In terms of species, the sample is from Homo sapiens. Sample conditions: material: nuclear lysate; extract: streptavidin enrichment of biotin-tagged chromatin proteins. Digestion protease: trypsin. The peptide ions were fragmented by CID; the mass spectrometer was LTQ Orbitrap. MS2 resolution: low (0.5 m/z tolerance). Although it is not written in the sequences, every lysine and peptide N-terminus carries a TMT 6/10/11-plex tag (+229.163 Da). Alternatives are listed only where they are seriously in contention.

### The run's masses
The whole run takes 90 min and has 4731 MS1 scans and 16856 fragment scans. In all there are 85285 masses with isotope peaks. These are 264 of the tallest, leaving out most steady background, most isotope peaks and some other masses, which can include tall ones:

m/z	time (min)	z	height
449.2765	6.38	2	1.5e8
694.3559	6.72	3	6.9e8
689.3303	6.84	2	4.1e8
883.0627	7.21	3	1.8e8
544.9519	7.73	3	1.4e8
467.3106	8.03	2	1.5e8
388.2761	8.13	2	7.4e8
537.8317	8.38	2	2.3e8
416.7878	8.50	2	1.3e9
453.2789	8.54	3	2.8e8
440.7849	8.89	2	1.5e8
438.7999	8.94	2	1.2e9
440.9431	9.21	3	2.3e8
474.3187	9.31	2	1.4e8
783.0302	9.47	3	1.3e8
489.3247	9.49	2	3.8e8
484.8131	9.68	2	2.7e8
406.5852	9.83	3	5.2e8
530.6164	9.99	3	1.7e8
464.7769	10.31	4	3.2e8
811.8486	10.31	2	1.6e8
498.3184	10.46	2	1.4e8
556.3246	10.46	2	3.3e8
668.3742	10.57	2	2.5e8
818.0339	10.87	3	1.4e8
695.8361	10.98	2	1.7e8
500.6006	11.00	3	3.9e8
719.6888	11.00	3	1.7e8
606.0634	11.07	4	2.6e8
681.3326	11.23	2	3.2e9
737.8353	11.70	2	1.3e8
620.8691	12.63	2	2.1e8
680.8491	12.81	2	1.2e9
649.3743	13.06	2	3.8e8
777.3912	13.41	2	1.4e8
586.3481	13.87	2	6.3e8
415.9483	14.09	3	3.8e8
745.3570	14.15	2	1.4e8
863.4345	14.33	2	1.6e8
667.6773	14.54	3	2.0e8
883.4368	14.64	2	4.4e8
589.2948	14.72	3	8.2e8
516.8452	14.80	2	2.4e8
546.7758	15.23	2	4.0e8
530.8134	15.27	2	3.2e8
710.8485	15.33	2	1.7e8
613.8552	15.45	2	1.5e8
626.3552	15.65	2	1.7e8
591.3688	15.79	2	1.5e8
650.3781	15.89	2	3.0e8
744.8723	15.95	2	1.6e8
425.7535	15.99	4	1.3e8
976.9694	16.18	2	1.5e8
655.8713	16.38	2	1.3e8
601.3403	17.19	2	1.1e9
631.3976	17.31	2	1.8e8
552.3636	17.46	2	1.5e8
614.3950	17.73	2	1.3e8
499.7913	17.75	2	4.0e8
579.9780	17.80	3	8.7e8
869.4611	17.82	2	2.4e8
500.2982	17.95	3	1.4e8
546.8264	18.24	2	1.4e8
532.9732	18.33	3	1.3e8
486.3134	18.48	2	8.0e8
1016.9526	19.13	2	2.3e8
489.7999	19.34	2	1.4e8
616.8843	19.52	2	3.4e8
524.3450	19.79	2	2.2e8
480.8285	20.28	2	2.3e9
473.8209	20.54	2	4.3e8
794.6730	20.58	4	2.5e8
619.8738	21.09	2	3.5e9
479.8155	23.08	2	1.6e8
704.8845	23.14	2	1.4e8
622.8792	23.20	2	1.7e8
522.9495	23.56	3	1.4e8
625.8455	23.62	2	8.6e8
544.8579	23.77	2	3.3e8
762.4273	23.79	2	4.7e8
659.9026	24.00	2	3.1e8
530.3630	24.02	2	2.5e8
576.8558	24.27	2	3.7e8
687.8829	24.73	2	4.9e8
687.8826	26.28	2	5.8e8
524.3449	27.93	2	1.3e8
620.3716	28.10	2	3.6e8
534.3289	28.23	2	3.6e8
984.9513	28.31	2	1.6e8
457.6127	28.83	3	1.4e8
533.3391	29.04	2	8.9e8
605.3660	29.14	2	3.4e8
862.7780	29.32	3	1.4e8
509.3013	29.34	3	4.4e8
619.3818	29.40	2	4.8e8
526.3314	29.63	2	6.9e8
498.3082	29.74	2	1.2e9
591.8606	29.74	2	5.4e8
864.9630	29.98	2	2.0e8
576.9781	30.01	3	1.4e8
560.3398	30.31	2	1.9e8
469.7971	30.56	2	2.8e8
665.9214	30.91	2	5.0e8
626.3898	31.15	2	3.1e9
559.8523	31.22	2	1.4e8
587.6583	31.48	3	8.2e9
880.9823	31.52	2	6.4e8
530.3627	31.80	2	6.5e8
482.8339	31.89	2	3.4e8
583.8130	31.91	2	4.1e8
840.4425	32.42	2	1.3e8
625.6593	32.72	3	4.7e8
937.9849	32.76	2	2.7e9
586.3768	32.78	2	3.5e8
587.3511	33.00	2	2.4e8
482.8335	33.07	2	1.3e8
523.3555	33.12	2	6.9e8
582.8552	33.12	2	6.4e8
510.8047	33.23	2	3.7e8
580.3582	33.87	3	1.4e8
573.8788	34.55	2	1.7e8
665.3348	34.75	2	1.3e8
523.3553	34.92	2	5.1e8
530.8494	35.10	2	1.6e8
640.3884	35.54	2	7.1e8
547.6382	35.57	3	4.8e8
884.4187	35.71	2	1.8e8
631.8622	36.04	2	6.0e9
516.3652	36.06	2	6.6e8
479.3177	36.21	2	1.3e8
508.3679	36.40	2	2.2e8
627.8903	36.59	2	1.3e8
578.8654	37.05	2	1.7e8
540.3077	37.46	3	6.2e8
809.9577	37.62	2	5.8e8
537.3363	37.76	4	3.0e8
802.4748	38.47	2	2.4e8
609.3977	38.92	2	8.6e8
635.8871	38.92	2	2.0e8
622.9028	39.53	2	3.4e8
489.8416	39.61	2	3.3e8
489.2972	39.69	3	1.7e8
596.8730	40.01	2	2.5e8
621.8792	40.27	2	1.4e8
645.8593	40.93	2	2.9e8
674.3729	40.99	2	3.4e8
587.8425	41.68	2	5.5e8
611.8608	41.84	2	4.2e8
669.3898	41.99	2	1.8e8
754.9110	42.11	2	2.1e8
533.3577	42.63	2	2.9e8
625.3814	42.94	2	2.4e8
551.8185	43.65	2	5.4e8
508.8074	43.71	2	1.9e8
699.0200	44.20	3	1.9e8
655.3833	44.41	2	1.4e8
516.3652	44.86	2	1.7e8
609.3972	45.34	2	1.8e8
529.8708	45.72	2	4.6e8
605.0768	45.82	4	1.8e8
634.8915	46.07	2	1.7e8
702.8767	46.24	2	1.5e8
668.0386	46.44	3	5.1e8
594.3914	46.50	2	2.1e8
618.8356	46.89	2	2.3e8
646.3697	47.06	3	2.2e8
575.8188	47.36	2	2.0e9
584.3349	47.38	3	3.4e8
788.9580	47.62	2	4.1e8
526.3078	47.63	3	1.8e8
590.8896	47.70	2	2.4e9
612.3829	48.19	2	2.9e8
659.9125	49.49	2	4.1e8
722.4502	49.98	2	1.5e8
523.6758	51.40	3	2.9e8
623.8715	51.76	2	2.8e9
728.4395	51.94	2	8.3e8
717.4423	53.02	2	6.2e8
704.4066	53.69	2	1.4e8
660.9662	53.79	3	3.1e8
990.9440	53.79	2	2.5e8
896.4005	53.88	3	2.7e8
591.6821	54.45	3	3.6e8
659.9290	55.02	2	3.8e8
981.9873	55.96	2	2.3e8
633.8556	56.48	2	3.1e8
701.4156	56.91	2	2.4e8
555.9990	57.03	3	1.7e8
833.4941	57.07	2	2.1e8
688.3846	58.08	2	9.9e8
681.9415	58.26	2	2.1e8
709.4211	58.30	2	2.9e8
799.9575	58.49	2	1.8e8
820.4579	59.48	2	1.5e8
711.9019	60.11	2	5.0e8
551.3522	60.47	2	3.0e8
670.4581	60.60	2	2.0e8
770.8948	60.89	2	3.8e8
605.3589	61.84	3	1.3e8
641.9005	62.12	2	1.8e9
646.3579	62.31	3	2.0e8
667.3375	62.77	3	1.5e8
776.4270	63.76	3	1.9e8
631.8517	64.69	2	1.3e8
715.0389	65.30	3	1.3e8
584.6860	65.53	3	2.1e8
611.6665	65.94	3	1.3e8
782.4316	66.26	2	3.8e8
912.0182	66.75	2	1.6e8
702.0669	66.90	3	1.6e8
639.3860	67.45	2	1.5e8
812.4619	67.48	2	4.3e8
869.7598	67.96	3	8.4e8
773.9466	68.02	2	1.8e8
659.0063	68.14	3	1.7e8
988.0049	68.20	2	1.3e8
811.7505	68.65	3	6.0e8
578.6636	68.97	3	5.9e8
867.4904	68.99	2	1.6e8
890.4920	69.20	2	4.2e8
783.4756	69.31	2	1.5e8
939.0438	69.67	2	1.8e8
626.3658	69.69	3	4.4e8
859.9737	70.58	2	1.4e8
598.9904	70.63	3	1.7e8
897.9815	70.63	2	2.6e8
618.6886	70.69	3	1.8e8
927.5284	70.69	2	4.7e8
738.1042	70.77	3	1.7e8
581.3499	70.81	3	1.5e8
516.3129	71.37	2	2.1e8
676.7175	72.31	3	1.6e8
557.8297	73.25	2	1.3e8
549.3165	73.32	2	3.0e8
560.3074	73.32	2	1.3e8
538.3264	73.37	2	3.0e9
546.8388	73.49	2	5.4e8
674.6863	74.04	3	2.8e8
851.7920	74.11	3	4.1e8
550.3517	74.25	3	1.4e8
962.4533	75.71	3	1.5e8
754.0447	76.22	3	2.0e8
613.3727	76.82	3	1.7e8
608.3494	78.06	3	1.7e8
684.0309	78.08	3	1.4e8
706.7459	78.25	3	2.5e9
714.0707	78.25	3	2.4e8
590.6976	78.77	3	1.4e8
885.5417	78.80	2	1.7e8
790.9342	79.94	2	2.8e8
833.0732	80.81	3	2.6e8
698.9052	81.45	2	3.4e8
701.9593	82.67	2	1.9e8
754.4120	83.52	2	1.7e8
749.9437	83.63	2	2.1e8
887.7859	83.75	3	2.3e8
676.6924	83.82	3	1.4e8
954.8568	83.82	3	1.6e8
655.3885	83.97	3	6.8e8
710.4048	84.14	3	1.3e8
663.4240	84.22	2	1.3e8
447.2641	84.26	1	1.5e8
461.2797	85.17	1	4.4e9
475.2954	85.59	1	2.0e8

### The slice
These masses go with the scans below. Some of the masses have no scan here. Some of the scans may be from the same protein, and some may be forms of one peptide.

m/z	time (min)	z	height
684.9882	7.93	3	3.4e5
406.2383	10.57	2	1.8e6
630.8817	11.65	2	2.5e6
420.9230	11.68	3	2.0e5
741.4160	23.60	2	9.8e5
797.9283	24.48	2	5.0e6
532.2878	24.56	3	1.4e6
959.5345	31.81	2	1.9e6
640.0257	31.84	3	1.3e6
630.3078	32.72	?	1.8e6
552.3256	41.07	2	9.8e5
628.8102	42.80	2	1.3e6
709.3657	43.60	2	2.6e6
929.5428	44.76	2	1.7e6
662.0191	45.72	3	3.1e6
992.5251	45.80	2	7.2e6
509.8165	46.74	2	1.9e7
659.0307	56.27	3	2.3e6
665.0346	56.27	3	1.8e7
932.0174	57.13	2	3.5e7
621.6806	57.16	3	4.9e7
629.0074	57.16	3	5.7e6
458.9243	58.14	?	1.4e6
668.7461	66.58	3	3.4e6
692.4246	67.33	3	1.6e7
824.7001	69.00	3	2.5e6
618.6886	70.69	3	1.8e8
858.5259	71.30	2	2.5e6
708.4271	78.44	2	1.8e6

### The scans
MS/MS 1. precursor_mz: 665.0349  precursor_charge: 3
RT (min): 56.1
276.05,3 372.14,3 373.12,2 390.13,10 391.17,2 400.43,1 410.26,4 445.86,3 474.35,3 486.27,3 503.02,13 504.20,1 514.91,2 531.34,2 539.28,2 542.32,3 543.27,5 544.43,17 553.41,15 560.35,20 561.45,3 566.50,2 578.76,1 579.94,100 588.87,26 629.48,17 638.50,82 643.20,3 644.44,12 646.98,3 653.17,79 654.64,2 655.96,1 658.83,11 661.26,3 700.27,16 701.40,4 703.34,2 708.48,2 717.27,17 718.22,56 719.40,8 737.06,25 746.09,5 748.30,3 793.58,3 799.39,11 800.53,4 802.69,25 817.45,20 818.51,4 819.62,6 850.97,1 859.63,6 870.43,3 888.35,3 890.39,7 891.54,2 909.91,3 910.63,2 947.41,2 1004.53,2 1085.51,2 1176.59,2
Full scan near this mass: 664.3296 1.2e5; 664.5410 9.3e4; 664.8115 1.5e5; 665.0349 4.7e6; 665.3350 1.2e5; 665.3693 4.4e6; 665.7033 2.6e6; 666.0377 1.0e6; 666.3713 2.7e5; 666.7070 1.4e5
Potential peptides:
1. IYELAAGGTAVGTGLNTR, 0.99
From: Fumarate hydratase, mitochondrial (FH, P07954)
Fragment matches:
276.05 y2
390.13 y3
560.35 y5
661.26 y6
718.22 y7
817.45 y8
888.35 y9
748.30 b4
890.39 b6
947.41 b7
1004.53 b8
553.41 b9^2+
1176.59 b10
588.87 b10^2+
638.50 b11^2+
717.27 b13^2+
746.09 b14^2+
802.69 b15^2+
859.63 b16^2+
909.91 b17^2+
372.14 y3-H2O
542.32 y5-H2O
643.20 y6-H2O
700.27 y7-H2O
799.39 y8-H2O
870.43 y9-H2O
544.43 b9-H2O^2+
579.94 b10-H2O^2+
629.48 b11-H2O^2+
708.48 b13-H2O^2+
737.06 b14-H2O^2+
503.02 y4 or b8^2+
391.17 y3 iso1
561.45 y5 iso1
701.40 y7-H2O iso1
719.40 y7 iso1
800.53 y8-H2O iso1
818.51 y8 iso1
891.54 b6 iso1

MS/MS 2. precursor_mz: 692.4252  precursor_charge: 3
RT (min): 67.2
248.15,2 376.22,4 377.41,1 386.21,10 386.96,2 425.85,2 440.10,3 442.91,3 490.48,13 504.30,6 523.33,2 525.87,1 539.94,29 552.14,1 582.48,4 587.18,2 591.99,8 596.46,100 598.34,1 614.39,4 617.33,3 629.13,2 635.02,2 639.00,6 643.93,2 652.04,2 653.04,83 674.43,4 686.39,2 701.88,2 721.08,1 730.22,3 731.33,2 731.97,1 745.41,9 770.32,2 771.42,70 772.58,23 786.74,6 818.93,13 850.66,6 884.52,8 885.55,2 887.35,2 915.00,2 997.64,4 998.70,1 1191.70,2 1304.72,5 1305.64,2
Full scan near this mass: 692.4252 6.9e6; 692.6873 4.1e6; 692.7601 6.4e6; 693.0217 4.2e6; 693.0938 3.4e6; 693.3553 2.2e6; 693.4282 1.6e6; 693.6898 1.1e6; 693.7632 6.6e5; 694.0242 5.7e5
Potential peptides:
1. AAIEVHEVLLPGLQK, 0.99
From: Fumarate hydratase, mitochondrial (FH, P07954)
Fragment matches:
376.22 y1
504.30 y2
617.33 y3
674.43 y4
771.42 y5
386.21 y5^2+
884.52 y6
442.91 y6^2+
997.64 y7
614.39 b4
425.85 b6^2+
490.48 b7^2+
539.94 b8^2+
1191.70 b9
596.46 b9^2+
1304.72 b10
653.04 b10^2+
701.88 b11^2+
850.66 b14^2+
686.39 p-H2O^3+
377.41 y1 iso1
772.58 y5 iso1
885.55 y6 iso1
998.70 y7 iso1
1305.64 b10 iso1

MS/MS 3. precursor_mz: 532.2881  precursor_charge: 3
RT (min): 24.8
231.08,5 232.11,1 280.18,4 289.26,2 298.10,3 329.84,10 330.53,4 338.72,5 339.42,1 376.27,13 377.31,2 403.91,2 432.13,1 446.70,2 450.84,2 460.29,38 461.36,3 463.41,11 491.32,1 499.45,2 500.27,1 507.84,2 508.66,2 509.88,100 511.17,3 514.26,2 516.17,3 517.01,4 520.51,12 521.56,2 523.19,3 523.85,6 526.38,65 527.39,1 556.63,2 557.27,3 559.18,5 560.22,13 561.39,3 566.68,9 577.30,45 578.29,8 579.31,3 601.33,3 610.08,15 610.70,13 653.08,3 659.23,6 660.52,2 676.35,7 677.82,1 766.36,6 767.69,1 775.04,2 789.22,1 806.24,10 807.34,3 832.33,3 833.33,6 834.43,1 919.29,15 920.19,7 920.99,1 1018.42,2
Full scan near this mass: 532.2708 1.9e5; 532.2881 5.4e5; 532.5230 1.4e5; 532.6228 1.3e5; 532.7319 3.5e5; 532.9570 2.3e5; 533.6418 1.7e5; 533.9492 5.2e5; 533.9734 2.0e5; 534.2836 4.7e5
Potential peptides:
1. SDMDQIVNSK, 0.99
From: Protein Niban 1 (NIBAN1, Q9BZQ8)
Fragment matches:
376.27 y1
463.41 y2
577.30 y3
676.35 y4
338.72 y4^2+
517.01 y7^2+
806.24 b5
919.29 b6
460.29 b6^2+
509.88 b7^2+
566.68 b8^2+
610.08 b9^2+
560.22 y3-NH3
601.33 b9-H2O^2+
526.38 p-H2O^3+
377.31 y1 iso1
561.39 y3-NH3 iso1
578.29 y3 iso1
807.34 b5 iso1
920.19 b6 iso1

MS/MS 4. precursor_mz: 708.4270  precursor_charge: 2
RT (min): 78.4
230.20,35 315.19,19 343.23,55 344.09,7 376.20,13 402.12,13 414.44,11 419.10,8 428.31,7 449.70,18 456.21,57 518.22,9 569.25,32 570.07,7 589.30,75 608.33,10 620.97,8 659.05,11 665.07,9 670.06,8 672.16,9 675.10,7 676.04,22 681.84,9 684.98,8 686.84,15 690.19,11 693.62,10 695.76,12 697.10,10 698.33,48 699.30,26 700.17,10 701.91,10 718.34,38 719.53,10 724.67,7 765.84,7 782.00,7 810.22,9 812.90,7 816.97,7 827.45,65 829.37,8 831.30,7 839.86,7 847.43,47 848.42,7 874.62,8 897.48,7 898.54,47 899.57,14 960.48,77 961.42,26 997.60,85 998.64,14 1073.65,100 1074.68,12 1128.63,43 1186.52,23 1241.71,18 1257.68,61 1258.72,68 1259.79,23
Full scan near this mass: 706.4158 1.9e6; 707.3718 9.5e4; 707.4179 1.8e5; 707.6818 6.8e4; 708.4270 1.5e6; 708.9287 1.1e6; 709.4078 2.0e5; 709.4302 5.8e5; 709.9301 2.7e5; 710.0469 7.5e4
Potential peptides:
1. LLLEEAVMLR, 0.99
From: SWI/SNF-related matrix-associated actin-dependent regulator of chromatin subfamily A-like protein 1 (SMARCAL1, Q9NZC9)
Fragment matches:
419.10 y3
518.22 y4
589.30 y5
718.34 y6
847.43 y7
960.48 y8
1073.65 y9
343.23 b1
456.21 b2
569.25 b3
698.33 b4
827.45 b5
898.54 b6
997.60 b7
1128.63 b8
1241.71 b9
402.12 y3-NH3
829.37 y7-H2O
315.19 a1
428.31 a2
570.07 b3 iso1
719.53 y6 iso1
848.42 y7 iso1
899.57 b6 iso1
961.42 y8 iso1
998.64 b7 iso1
1074.68 y9 iso1

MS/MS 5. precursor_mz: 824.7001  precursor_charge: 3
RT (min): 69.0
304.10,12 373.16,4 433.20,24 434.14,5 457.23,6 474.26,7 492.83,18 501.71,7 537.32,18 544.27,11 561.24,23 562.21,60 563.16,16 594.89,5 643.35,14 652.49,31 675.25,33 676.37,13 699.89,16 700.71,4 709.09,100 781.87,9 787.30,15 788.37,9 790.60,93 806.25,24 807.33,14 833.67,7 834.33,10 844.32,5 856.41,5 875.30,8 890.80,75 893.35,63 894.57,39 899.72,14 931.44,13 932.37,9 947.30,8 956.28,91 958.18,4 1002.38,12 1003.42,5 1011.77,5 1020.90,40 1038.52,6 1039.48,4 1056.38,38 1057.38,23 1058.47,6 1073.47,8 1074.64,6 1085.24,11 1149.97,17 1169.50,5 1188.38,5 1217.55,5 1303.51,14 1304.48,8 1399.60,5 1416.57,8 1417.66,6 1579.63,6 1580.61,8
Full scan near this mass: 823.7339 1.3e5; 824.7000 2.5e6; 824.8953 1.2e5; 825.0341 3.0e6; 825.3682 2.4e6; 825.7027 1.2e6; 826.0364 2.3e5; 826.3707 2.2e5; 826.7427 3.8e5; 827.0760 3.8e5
Potential peptides:
1. DESPEGSAADDLYSMLEEER, 0.99
From: Large ribosomal subunit protein uL23m (MRPL23, Q16540)
Fragment matches:
304.10 y2
433.20 y3
562.21 y4
675.25 y5
806.25 y6
893.35 y7
1056.38 y8
1169.50 y9
1399.60 y11
474.26 b2
561.24 b3
787.30 b5
844.32 b6
931.44 b7
1002.38 b8
501.71 b8^2+
1073.47 b9
537.32 b9^2+
1188.38 b10
594.89 b10^2+
1303.51 b11
652.49 b11^2+
1416.57 b12
709.09 b12^2+
1579.63 b13
790.60 b13^2+
1020.90 b17^2+
1085.24 b18^2+
1149.97 b19^2+
875.30 y7-H2O
1038.52 y8-H2O
699.89 b12-H2O^2+
834.33 b14^2+ or y15-H2O^2+
956.28 y17^2+ or b16^2+
434.14 y3 iso1
563.16 y4 iso1
676.37 y5 iso1
788.37 b5 iso1
807.33 y6 iso1
932.37 b7 iso1
1003.42 b8 iso1
1057.38 y8 iso1
1074.64 b9 iso1
1304.48 b11 iso1
1417.66 b12 iso1

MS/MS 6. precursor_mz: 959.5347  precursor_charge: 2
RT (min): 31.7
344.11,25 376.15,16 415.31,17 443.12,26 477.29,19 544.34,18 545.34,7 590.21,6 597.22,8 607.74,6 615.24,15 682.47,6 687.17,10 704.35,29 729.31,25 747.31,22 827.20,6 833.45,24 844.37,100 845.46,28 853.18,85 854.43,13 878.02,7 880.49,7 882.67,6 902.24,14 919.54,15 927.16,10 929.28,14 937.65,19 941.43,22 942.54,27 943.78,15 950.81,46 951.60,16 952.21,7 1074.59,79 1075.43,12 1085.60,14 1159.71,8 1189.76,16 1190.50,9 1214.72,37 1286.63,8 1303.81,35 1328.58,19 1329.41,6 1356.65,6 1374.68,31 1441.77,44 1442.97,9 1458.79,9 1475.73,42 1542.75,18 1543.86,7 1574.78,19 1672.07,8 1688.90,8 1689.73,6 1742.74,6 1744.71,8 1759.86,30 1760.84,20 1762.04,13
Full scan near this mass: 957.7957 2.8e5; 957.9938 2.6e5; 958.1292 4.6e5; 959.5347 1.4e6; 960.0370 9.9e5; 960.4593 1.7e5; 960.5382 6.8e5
Potential peptides:
1. NVTANDLQENITK, 0.99
From: Rho GTPase-activating protein 19 (ARHGAP19, Q14CB8)
Fragment matches:
376.15 y1
477.29 y2
590.21 y3
704.35 y4
833.45 y5
1074.59 y7
1189.76 y8
1303.81 y9
1374.68 y10
1475.73 y11
1574.78 y12
344.11 b1
443.12 b2
544.34 b3
615.24 b4
729.31 b5
844.37 b6
1085.60 b8
1214.72 b9
1328.58 b10
1441.77 b11
1542.75 b12
1286.63 y9-NH3
1356.65 y10-H2O
1458.79 y11-NH3
597.22 b4-H2O
415.31 a2
950.81 p-H2O^2+
545.34 b3 iso1
845.46 b6 iso1
1075.43 y7 iso1
1329.41 b10 iso1
1442.97 b11 iso1
1543.86 b12 iso1

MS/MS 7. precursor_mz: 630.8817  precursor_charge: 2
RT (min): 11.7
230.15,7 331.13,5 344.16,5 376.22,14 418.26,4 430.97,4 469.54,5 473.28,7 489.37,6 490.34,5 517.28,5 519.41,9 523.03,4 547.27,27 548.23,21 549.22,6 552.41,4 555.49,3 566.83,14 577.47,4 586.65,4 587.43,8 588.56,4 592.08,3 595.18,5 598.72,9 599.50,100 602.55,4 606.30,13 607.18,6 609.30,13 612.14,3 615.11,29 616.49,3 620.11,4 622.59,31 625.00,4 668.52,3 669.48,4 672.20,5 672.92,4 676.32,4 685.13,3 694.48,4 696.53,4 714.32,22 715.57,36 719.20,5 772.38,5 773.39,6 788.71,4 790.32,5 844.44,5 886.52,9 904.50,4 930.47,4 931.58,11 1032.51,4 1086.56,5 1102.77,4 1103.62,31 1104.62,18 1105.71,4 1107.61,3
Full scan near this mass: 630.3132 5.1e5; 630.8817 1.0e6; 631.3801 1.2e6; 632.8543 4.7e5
Potential peptides:
1. TSEPQLK, 0.90
From: Uncharacterized protein C11orf98 (C11orf98, E9PRG8)
Fragment matches:
376.22 y1
489.37 y2
714.32 y4
930.47 y6
331.13 b1
418.26 b2
547.27 b3
772.38 b5
599.50 y3-H2O
519.41 a3

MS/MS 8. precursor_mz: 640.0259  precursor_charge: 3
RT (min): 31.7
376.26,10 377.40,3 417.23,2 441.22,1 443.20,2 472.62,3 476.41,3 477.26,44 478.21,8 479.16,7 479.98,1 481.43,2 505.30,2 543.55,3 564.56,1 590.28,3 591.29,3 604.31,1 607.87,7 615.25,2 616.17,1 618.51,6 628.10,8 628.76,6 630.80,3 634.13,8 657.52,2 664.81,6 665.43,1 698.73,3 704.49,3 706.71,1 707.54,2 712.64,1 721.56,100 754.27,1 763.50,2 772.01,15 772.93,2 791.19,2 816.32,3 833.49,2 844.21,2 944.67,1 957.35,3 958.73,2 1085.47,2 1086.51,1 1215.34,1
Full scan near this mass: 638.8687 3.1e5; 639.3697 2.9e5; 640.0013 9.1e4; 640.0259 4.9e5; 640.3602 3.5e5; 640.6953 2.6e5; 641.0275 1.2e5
The same neutral mass as scan 6, in a different charge state and at about the same time. Shared peaks include scan 6's y1, y2, y3, y4 and y5.
Potential peptides:
1. NVTANDLQENITK, 0.99
From: Rho GTPase-activating protein 19 (ARHGAP19, Q14CB8)
Fragment matches:
376.26 y1
477.26 y2
590.28 y3
704.49 y4
833.49 y5
957.35 b7
543.55 b8^2+
607.87 b9^2+
664.81 b10^2+
721.56 b11^2+
772.01 b12^2+
634.13 p-H2O^3+
377.40 y1 iso1
478.21 y2 iso1

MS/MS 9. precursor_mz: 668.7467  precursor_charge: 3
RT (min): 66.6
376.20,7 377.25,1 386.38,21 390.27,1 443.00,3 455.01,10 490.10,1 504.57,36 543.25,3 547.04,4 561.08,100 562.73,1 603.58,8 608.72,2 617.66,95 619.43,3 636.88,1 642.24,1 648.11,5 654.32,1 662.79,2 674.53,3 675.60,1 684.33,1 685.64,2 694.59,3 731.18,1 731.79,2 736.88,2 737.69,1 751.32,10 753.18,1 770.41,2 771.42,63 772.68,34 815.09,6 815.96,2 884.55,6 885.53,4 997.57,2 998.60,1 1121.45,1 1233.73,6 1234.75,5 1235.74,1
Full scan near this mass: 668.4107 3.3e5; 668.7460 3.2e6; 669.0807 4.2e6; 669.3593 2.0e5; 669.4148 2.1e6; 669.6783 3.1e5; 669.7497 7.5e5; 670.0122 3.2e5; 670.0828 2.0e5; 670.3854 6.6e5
Compared with scan 2, this peptide measures about 71.04 Da lighter. Shared peaks include that scan's y1, y4, y5, y6 and y6^2+. Moved by the same mass, divided by the ion's charge: scan 2's b4 to 543.25 (b3 here), b9^2+ to 561.08 (b8^2+ here), b10 to 1233.73 (b9 here), b14^2+ to 815.09 (b13^2+ here).
Potential peptides:
1. AIEVHEVLLPGLQK, 0.99
From: Fumarate hydratase, mitochondrial (FH, P07954)
Fragment matches:
376.20 y1
674.53 y4
771.42 y5
884.55 y6
443.00 y6^2+
731.79 y11^2+
543.25 b3
561.08 b8^2+
1233.73 b9
694.59 b11^2+
815.09 b13^2+
386.38 y5^2+ or a2
455.01 b6^2+ or y10^3+
504.57 b7^2+ or y2
617.66 b9^2+ or y3
751.32 b12^2+ or a5
377.25 y1 iso1
675.60 y4 iso1
885.53 y6 iso1
1234.75 b9 iso1

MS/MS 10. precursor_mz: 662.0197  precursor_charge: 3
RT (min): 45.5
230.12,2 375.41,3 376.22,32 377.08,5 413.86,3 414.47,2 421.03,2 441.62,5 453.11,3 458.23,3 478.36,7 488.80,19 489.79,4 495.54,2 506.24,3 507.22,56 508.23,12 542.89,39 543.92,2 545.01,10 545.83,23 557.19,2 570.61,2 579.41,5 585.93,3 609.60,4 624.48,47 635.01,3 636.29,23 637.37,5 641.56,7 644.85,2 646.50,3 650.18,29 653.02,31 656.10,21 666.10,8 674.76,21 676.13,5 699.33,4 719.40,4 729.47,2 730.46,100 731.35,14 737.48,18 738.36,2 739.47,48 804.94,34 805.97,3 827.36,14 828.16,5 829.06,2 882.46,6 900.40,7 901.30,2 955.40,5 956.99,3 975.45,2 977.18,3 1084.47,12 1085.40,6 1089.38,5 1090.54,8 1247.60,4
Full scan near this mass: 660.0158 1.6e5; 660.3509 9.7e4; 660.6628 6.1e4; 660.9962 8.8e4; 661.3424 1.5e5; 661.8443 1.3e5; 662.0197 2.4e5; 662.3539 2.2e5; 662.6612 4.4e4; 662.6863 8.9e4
Potential peptides:
1. VEQLQQEYTEMK, 0.99
From: E3 ubiquitin/ISG15 ligase TRIM25 (TRIM25, Q14258)
Fragment matches:
376.22 y1
507.22 y2
636.29 y3
737.48 y4
900.40 y5
579.41 y7^2+
458.23 b2
699.33 b4
827.36 b5
955.40 b6
478.36 b6^2+
1084.47 b7
542.89 b7^2+
1247.60 b8
624.48 b8^2+
674.76 b9^2+
739.47 b10^2+
804.94 b11^2+
719.40 y4-H2O
882.46 y5-H2O
506.24 y6-H2O^2+
666.10 b9-H2O^2+
730.46 b10-H2O^2+
656.10 p-H2O^3+
377.08 y1 iso1
508.23 y2 iso1
637.37 y3 iso1
738.36 y4 iso1
901.30 y5 iso1
1085.40 b7 iso1

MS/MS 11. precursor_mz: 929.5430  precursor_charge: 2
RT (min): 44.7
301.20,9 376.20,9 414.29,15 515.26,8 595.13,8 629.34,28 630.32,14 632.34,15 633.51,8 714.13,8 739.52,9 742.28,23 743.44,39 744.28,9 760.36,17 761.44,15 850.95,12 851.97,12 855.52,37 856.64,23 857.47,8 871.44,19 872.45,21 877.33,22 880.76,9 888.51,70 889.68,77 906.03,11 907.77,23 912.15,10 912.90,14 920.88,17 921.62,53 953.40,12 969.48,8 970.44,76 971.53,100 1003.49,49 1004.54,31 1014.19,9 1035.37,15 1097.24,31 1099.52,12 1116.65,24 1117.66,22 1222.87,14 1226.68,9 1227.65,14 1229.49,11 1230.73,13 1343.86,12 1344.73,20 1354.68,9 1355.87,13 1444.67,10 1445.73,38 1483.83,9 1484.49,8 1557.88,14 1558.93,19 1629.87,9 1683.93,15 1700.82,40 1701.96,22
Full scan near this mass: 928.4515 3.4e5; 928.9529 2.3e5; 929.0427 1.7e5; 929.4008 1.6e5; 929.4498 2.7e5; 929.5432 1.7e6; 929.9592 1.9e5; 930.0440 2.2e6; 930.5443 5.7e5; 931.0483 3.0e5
Potential peptides:
1. ALTNLIDQQQQK, 0.99
From: Class E basic helix-loop-helix protein 40 (BHLHE40, O14503)
Fragment matches:
376.20 y1
632.34 y3
760.36 y4
888.51 y5
1003.49 y6
1116.65 y7
1343.86 y9
1444.67 y10
1557.88 y11
301.20 b1
414.29 b2
515.26 b3
629.34 b4
855.52 b6
970.44 b7
1226.68 b9
1354.68 b10
871.44 y5-NH3
1099.52 y7-NH3
630.32 b4 iso1
633.51 y3 iso1
856.64 b6 iso1
1004.54 y6 iso1
1117.66 y7 iso1

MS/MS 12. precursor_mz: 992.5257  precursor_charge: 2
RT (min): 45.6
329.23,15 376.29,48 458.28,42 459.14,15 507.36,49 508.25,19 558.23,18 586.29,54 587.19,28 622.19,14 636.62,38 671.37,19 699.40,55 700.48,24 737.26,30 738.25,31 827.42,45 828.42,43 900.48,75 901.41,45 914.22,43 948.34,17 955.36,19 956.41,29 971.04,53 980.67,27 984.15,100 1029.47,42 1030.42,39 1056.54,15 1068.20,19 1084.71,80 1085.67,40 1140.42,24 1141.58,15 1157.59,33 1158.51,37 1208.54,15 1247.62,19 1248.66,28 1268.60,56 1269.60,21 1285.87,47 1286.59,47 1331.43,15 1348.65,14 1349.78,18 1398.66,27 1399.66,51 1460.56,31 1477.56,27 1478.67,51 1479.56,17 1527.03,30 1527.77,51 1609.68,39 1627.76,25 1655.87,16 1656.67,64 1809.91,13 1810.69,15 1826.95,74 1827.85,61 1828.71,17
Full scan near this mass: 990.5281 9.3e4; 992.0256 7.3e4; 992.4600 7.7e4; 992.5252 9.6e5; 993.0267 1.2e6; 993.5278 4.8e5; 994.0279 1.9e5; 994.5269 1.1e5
The same neutral mass as scan 10, at another charge and at about the same time. The peaks in common include that scan's b2, b4, b5, b7, b8, y1, y2 and y5.
Potential peptides:
1. VEQLQQEYTEMK, 0.99
From: E3 ubiquitin/ISG15 ligase TRIM25 (TRIM25, Q14258)
Fragment matches:
376.29 y1
507.36 y2
900.48 y5
1029.47 y6
1157.59 y7
1398.66 y9
1655.87 y11
329.23 b1
458.28 b2
586.29 b3
699.40 b4
827.42 b5
1084.71 b7
1247.62 b8
1348.65 b9
558.23 a3
671.37 a4
459.14 b2 iso1
508.25 y2 iso1
700.48 b4 iso1
901.41 y5 iso1
1085.67 b7 iso1

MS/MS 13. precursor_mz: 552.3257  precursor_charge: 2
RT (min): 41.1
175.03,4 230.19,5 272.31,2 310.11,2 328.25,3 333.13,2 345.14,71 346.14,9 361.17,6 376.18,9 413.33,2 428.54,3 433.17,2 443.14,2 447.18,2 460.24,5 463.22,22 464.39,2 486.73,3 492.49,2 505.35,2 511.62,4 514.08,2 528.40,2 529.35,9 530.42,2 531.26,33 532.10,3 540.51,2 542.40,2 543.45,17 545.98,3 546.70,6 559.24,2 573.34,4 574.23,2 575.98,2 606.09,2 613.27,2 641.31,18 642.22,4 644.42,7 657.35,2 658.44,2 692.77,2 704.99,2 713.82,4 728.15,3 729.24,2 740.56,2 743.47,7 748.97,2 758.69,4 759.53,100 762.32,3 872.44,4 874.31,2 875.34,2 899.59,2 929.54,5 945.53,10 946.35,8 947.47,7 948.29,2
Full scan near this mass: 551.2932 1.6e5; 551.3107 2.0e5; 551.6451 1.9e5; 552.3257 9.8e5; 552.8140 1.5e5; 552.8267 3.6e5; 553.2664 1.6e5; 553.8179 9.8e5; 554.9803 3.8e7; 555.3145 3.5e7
Potential peptides:
1. MVLADLGR, 0.99
From: Signal recognition particle subunit SRP54 (SRP54, P61011)
Fragment matches:
175.03 y1
345.14 y3
531.26 y5
743.47 y7
361.17 b1
573.34 b3
759.53 b5
872.44 b6
929.54 b7
328.25 y3-NH3
543.45 p-H2O^2+
532.10 y5 iso1
574.23 b3 iso1

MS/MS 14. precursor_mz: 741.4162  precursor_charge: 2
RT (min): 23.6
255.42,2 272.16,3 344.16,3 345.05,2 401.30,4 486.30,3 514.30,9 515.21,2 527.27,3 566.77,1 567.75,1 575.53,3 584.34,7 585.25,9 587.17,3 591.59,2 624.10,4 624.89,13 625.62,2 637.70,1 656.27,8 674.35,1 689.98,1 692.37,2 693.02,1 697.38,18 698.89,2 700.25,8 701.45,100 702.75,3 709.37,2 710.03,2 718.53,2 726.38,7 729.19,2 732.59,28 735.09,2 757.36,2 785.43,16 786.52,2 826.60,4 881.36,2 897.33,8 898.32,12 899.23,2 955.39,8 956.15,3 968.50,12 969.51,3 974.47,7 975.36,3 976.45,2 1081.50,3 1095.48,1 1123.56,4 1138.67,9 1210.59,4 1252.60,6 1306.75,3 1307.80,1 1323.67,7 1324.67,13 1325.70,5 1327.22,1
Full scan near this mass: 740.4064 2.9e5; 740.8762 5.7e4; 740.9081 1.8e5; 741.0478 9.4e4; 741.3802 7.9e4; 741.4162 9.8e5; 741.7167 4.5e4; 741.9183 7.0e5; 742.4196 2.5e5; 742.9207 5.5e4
Potential peptides:
1. NGLAAELGPASPR, 0.99
From: Sphingosine-1-phosphate phosphatase 1 (SGPP1, Q9BX95)
Fragment matches:
272.16 y2
527.27 y5
584.34 y6
697.38 y7
897.33 y9
968.50 y10
1081.50 y11
1138.67 y12
344.16 b1
401.30 b2
514.30 b3
585.25 b4
656.27 b5
785.43 b6
898.32 b7
955.39 b8
1123.56 b10
1210.59 b11
486.30 a3
732.59 p-H2O^2+
515.21 b3 iso1
786.52 b6 iso1
899.23 b7 iso1
969.51 y10 iso1

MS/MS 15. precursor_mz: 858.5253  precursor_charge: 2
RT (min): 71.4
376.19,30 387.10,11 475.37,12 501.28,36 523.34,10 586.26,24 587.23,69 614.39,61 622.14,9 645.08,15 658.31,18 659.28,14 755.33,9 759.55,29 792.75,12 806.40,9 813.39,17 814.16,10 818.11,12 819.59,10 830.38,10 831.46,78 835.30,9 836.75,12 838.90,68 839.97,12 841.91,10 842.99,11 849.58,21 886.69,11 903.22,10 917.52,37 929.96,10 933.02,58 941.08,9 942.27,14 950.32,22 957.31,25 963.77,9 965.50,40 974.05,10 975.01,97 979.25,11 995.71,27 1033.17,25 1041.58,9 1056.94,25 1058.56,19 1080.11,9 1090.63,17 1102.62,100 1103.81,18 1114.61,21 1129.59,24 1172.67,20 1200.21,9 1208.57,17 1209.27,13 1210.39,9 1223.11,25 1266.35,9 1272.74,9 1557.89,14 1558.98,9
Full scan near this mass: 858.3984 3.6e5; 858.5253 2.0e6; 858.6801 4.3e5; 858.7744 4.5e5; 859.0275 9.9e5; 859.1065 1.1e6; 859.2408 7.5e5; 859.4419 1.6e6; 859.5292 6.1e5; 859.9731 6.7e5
Potential peptides:
1. LTGLPFVTAPNK, 0.99
From: Fumarate hydratase, mitochondrial (FH, P07954)
Fragment matches:
376.19 y1
587.23 y3
658.31 y4
759.55 y5
1102.62 y8
1272.74 y10
501.28 b3
614.39 b4
1058.56 b8
1129.59 b9
1208.57 b10-H2O
586.26 a4
849.58 p-H2O^2+
1103.81 y8 iso1

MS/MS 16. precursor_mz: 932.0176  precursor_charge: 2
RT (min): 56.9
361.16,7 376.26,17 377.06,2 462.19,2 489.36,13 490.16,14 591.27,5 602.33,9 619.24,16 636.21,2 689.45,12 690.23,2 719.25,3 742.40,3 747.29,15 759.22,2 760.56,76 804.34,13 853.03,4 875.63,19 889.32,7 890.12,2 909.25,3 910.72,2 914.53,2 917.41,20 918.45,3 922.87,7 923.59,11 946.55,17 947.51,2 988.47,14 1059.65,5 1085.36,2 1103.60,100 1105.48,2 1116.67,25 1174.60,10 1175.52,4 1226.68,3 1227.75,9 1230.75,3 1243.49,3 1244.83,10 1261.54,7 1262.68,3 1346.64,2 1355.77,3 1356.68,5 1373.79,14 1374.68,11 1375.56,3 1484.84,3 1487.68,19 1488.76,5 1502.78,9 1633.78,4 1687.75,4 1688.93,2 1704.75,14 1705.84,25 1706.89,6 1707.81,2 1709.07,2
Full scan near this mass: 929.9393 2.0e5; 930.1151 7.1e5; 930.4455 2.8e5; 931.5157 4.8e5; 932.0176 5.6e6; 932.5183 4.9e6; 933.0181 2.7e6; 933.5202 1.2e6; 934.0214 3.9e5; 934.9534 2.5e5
Potential peptides:
1. MEEQGLADASLLK, 0.99
From: Ataxin-10 (ATXN10, Q9UBB4)
Fragment matches:
376.26 y1
489.36 y2
602.33 y3
689.45 y4
760.56 y5
875.63 y6
946.55 y7
1059.65 y8
1116.67 y9
1244.83 y10
1373.79 y11
1502.78 y12
361.16 b1
490.16 b2
619.24 b3
747.29 b4
804.34 b5
917.41 b6
988.47 b7
1103.60 b8
1174.60 b9
1261.54 b10
1374.68 b11
1487.68 b12
742.40 y5-H2O
1226.68 y10-H2O
1227.75 y10-NH3
1355.77 y11-H2O
1484.84 y12-H2O
1085.36 b8-H2O
1243.49 b10-H2O
462.19 a2
591.27 a3
719.25 a4
1346.64 a11
918.45 b6 iso1
947.51 y7 iso1
1175.52 b9 iso1
1262.68 b10 iso1
1375.56 b11 iso1
1488.76 b12 iso1

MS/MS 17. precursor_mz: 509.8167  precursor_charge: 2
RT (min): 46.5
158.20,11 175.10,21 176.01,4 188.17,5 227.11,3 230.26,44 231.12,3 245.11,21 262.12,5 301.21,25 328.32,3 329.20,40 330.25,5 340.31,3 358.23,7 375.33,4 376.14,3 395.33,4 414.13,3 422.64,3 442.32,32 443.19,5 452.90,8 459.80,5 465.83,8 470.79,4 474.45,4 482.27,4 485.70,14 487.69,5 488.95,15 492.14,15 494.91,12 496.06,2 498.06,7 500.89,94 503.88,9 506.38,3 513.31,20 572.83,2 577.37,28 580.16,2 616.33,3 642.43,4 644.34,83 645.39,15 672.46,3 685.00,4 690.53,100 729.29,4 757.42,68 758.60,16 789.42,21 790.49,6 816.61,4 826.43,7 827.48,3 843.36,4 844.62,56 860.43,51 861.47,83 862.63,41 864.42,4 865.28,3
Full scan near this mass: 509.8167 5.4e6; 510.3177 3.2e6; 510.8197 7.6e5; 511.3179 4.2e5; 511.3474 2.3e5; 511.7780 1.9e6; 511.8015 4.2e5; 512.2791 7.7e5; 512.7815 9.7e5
Potential peptides:
1. VLAMLSR, 0.99
From: ATP-dependent RNA helicase DDX19A (DDX19A, Q9NUU7) (or a close relative)
Fragment matches:
175.10 y1
262.12 y2
375.33 y3
506.38 y4
577.37 y5
690.53 y6
329.20 b1
442.32 b2
513.31 b3
644.34 b4
757.42 b5
844.62 b6
245.11 y2-NH3
358.23 y3-NH3
672.46 y6-H2O
826.43 b6-H2O
301.21 a1
500.89 p-H2O^2+
443.19 b2 iso1
645.39 b4 iso1
758.60 b5 iso1
827.48 b6-H2O iso1

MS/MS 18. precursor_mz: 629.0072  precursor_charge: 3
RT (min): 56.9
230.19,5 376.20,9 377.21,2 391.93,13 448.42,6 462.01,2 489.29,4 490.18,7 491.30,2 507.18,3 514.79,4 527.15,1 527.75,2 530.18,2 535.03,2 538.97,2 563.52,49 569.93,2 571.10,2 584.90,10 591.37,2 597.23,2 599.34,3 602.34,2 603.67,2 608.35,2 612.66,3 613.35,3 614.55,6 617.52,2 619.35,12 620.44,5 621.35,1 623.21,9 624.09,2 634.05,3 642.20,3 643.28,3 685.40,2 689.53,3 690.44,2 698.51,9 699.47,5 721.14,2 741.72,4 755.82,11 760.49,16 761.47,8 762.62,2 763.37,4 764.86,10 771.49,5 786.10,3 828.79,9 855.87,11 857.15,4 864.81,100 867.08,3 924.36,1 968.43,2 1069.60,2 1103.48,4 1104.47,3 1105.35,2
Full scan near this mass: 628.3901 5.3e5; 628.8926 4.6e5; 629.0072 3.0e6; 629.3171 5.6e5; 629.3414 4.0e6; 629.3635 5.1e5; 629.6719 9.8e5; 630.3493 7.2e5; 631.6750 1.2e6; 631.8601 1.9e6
Against scan 16, the neutral mass is about 21.98 Da heavier. Recurring here: that scan's b2, b3, y1, y2, y3 and y5.
Potential peptides:
1. MEEQGLADASLLK with a sodium ion in place of a proton (+21.982 Da) (unlocalised), 0.90
From: Ataxin-10 (ATXN10, Q9UBB4)
Fragment matches:
376.20 y1
489.29 y2
602.34 y3
760.49 y5
698.51 y11^2+
763.37 y12^2+
490.18 b2
619.35 b3
563.52 b8^2+
642.20 b10^2+
755.82 b12^2+
623.21 p-H2O^3+
377.21 y1 iso1
491.30 b2 iso1
620.44 b3 iso1
761.47 y5 iso1

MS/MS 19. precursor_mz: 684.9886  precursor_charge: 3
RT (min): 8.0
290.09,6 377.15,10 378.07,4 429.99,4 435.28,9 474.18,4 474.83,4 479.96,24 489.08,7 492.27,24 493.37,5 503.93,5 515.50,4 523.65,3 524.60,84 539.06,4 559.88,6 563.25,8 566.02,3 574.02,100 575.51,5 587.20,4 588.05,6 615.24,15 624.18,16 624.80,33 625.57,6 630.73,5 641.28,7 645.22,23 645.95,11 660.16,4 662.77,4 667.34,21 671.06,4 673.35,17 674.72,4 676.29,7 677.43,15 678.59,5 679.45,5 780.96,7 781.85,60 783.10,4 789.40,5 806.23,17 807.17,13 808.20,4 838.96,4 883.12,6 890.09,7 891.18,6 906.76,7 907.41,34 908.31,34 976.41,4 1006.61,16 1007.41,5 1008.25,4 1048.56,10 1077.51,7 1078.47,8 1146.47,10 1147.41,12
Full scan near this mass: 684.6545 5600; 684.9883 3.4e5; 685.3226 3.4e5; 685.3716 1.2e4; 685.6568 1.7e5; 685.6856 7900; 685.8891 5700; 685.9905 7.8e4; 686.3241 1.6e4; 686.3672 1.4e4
Potential peptides:
1. EEVSGSSAAVTENADSDR, 0.99
From: Protein ITPRID2 (ITPRID2, P28290)
Fragment matches:
290.09 y2
377.15 y3
492.27 y4
563.25 y5
677.43 y6
806.23 y7
907.41 y8
1006.61 y9
503.93 y9^2+
1077.51 y10
587.20 b3
976.41 b8
524.60 b9^2+
1146.47 b10
574.02 b10^2+
624.80 b11^2+
781.85 b14^2+
474.18 y4-H2O
615.24 b11-H2O^2+
378.07 y3 iso1
493.37 y4 iso1
678.59 y6 iso1
1007.41 y9 iso1

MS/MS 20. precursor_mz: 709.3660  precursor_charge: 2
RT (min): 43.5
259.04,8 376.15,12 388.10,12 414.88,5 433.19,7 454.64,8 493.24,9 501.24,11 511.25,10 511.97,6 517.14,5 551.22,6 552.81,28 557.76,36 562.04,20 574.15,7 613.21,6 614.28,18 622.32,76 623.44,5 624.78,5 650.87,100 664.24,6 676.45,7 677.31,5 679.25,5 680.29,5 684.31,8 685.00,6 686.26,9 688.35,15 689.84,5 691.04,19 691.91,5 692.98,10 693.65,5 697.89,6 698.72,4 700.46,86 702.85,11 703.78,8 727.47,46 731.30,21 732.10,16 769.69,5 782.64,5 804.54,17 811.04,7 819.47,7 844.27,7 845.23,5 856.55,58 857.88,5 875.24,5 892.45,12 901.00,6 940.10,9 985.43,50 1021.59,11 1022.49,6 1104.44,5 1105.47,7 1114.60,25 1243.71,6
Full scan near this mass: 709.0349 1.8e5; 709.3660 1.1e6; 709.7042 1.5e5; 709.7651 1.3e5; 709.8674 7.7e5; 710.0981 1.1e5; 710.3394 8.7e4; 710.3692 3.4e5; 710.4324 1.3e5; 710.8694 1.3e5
Potential peptides:
1. EAALLEEEEGV, 0.99
From: Melanoma-associated antigen 4 (MAGEA4, P43358)
Fragment matches:
433.19 y4
562.04 y5
691.04 y6
804.54 y7
501.24 b3
614.28 b4
727.47 b5
856.55 b6
985.43 b7
1114.60 b8
1243.71 b9
700.46 p-H2O^2+
691.91 y6 iso1

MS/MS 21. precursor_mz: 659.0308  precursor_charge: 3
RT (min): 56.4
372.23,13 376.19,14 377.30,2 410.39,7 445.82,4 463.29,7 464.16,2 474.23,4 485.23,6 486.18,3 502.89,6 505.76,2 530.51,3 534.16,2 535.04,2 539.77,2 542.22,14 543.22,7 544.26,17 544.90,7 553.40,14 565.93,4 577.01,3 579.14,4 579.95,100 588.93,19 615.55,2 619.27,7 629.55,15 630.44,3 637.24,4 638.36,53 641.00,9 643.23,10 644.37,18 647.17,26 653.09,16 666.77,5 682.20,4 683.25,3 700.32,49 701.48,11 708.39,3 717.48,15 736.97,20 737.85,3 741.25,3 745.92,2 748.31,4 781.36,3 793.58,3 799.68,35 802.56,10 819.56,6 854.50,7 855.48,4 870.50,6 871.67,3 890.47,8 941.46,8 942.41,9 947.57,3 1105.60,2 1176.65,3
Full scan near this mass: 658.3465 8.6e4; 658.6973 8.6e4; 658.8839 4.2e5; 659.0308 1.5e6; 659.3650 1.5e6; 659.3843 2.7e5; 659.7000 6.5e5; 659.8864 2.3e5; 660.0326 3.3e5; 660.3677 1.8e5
Relative to scan 1, the neutral mass is about 18.01 Da lighter. Recurring here: that scan's b7, b9^2+, b10, b10^2+, b11^2+, b13^2+, b14^2+ and b15^2+. Shifted by that mass: that scan's y3 to 372.23, y5 to 542.22, y6 to 643.23, y7 to 700.32, y8 to 799.68.
Potential peptides:
1. IYELAAGGTAVGTGLNT[Dehydrated]R, 0.85
From: Fumarate hydratase, mitochondrial (FH, P07954)
Fragment matches:
372.23 y3
485.23 y4
542.22 y5
643.23 y6
700.32 y7
799.68 y8
870.50 y9
748.31 b4
819.56 b5
890.47 b6
947.57 b7
1105.60 b9
553.40 b9^2+
1176.65 b10
588.93 b10^2+
638.36 b11^2+
717.48 b13^2+
745.92 b14^2+
802.56 b15^2+
781.36 y8-H2O
544.26 b9-H2O^2+
579.95 b10-H2O^2+
629.55 b11-H2O^2+
736.97 b14-H2O^2+
653.09 p-H2O^3+
701.48 y7 iso1
871.67 y9 iso1

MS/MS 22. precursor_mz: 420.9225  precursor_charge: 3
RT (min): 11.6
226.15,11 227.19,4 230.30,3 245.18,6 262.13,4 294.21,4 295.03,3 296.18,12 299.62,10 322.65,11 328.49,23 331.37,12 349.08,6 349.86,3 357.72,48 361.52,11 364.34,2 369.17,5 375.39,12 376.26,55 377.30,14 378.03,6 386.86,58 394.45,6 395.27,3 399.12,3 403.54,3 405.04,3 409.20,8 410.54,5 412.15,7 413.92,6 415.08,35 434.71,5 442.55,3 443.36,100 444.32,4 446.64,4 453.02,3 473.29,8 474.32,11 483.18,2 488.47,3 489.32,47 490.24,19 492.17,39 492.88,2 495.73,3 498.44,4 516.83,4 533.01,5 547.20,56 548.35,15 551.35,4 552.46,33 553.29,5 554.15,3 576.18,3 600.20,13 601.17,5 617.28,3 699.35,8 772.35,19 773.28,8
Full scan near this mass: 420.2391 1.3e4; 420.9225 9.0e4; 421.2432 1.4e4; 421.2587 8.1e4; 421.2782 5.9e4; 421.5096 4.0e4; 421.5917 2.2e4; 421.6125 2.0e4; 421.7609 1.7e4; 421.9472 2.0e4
The same neutral mass as scan 7, in a different charge state and at about the same time. Recurring here: scan 7's b3, b5, y1 and y2.
Potential peptides:
1. TSEPQLK, 0.95
From: Uncharacterized protein C11orf98 (C11orf98, E9PRG8)
Fragment matches:
376.26 y1
489.32 y2
357.72 y4^2+
547.20 b3
322.65 b4^2+
772.35 b5
386.86 b5^2+
443.36 b6^2+
415.08 p-H2O^3+
377.30 y1 iso1
490.24 y2 iso1
548.35 b3 iso1
773.28 b5 iso1

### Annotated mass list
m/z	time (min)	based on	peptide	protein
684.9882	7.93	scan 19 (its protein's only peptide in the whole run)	EEVSGSSAAVTENADSDR	ITPRID2 (rests on one peptide)
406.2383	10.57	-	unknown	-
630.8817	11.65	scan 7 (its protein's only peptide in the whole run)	TSEPQLK	C11orf98 (rests on one peptide)
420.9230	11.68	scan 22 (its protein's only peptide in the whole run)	TSEPQLK	C11orf98 (rests on one peptide)
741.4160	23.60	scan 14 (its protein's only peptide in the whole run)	NGLAAELGPASPR	SGPP1 (rests on one peptide)
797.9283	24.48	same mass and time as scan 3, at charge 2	SDMDQIVNSK	NIBAN1
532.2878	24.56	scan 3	SDMDQIVNSK	NIBAN1
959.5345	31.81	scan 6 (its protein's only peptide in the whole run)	NVTANDLQENITK	ARHGAP19 (rests on one peptide)
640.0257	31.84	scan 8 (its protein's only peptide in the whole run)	NVTANDLQENITK	ARHGAP19 (rests on one peptide)
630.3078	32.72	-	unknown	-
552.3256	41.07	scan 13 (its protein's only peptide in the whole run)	MVLADLGR	SRP54 (rests on one peptide)
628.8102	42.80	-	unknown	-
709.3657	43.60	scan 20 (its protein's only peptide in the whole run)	EAALLEEEEGV	MAGEA4 (rests on one peptide)
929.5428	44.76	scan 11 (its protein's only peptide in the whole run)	ALTNLIDQQQQK	BHLHE40 (rests on one peptide)
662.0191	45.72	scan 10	VEQLQQEYTEMK	TRIM25
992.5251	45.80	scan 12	VEQLQQEYTEMK	TRIM25
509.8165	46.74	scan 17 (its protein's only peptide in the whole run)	VLAMLSR	DDX19A (or a close relative) (rests on one peptide)
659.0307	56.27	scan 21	IYELAAGGTAVGTGLNT[Dehydrated]R	FH
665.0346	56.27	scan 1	IYELAAGGTAVGTGLNTR	FH
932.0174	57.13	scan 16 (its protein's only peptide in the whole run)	MEEQGLADASLLK	ATXN10 (rests on one peptide)
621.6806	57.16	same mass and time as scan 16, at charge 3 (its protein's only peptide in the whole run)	MEEQGLADASLLK	ATXN10 (rests on one peptide)
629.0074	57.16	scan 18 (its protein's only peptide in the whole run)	MEEQGLADASLLK, carrying a sodium ion in place of a proton (+21.982 Da) at an undetermined site	ATXN10 (rests on one peptide)
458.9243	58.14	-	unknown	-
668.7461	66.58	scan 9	AIEVHEVLLPGLQK	FH
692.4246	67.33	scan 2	AAIEVHEVLLPGLQK	FH
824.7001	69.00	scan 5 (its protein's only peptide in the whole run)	DESPEGSAADDLYSMLEEER	MRPL23 (rests on one peptide)
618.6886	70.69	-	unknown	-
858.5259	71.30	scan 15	LTGLPFVTAPNK	FH
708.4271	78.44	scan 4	LLLEEAVMLR	SMARCAL1

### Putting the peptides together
- Scans 1, 2, 9, 15 and 21: 4 peptides of Fumarate hydratase, mitochondrial (FH, P07954). These scans cover residues 199-213, 269-286 and 300-311 of its 510 residues.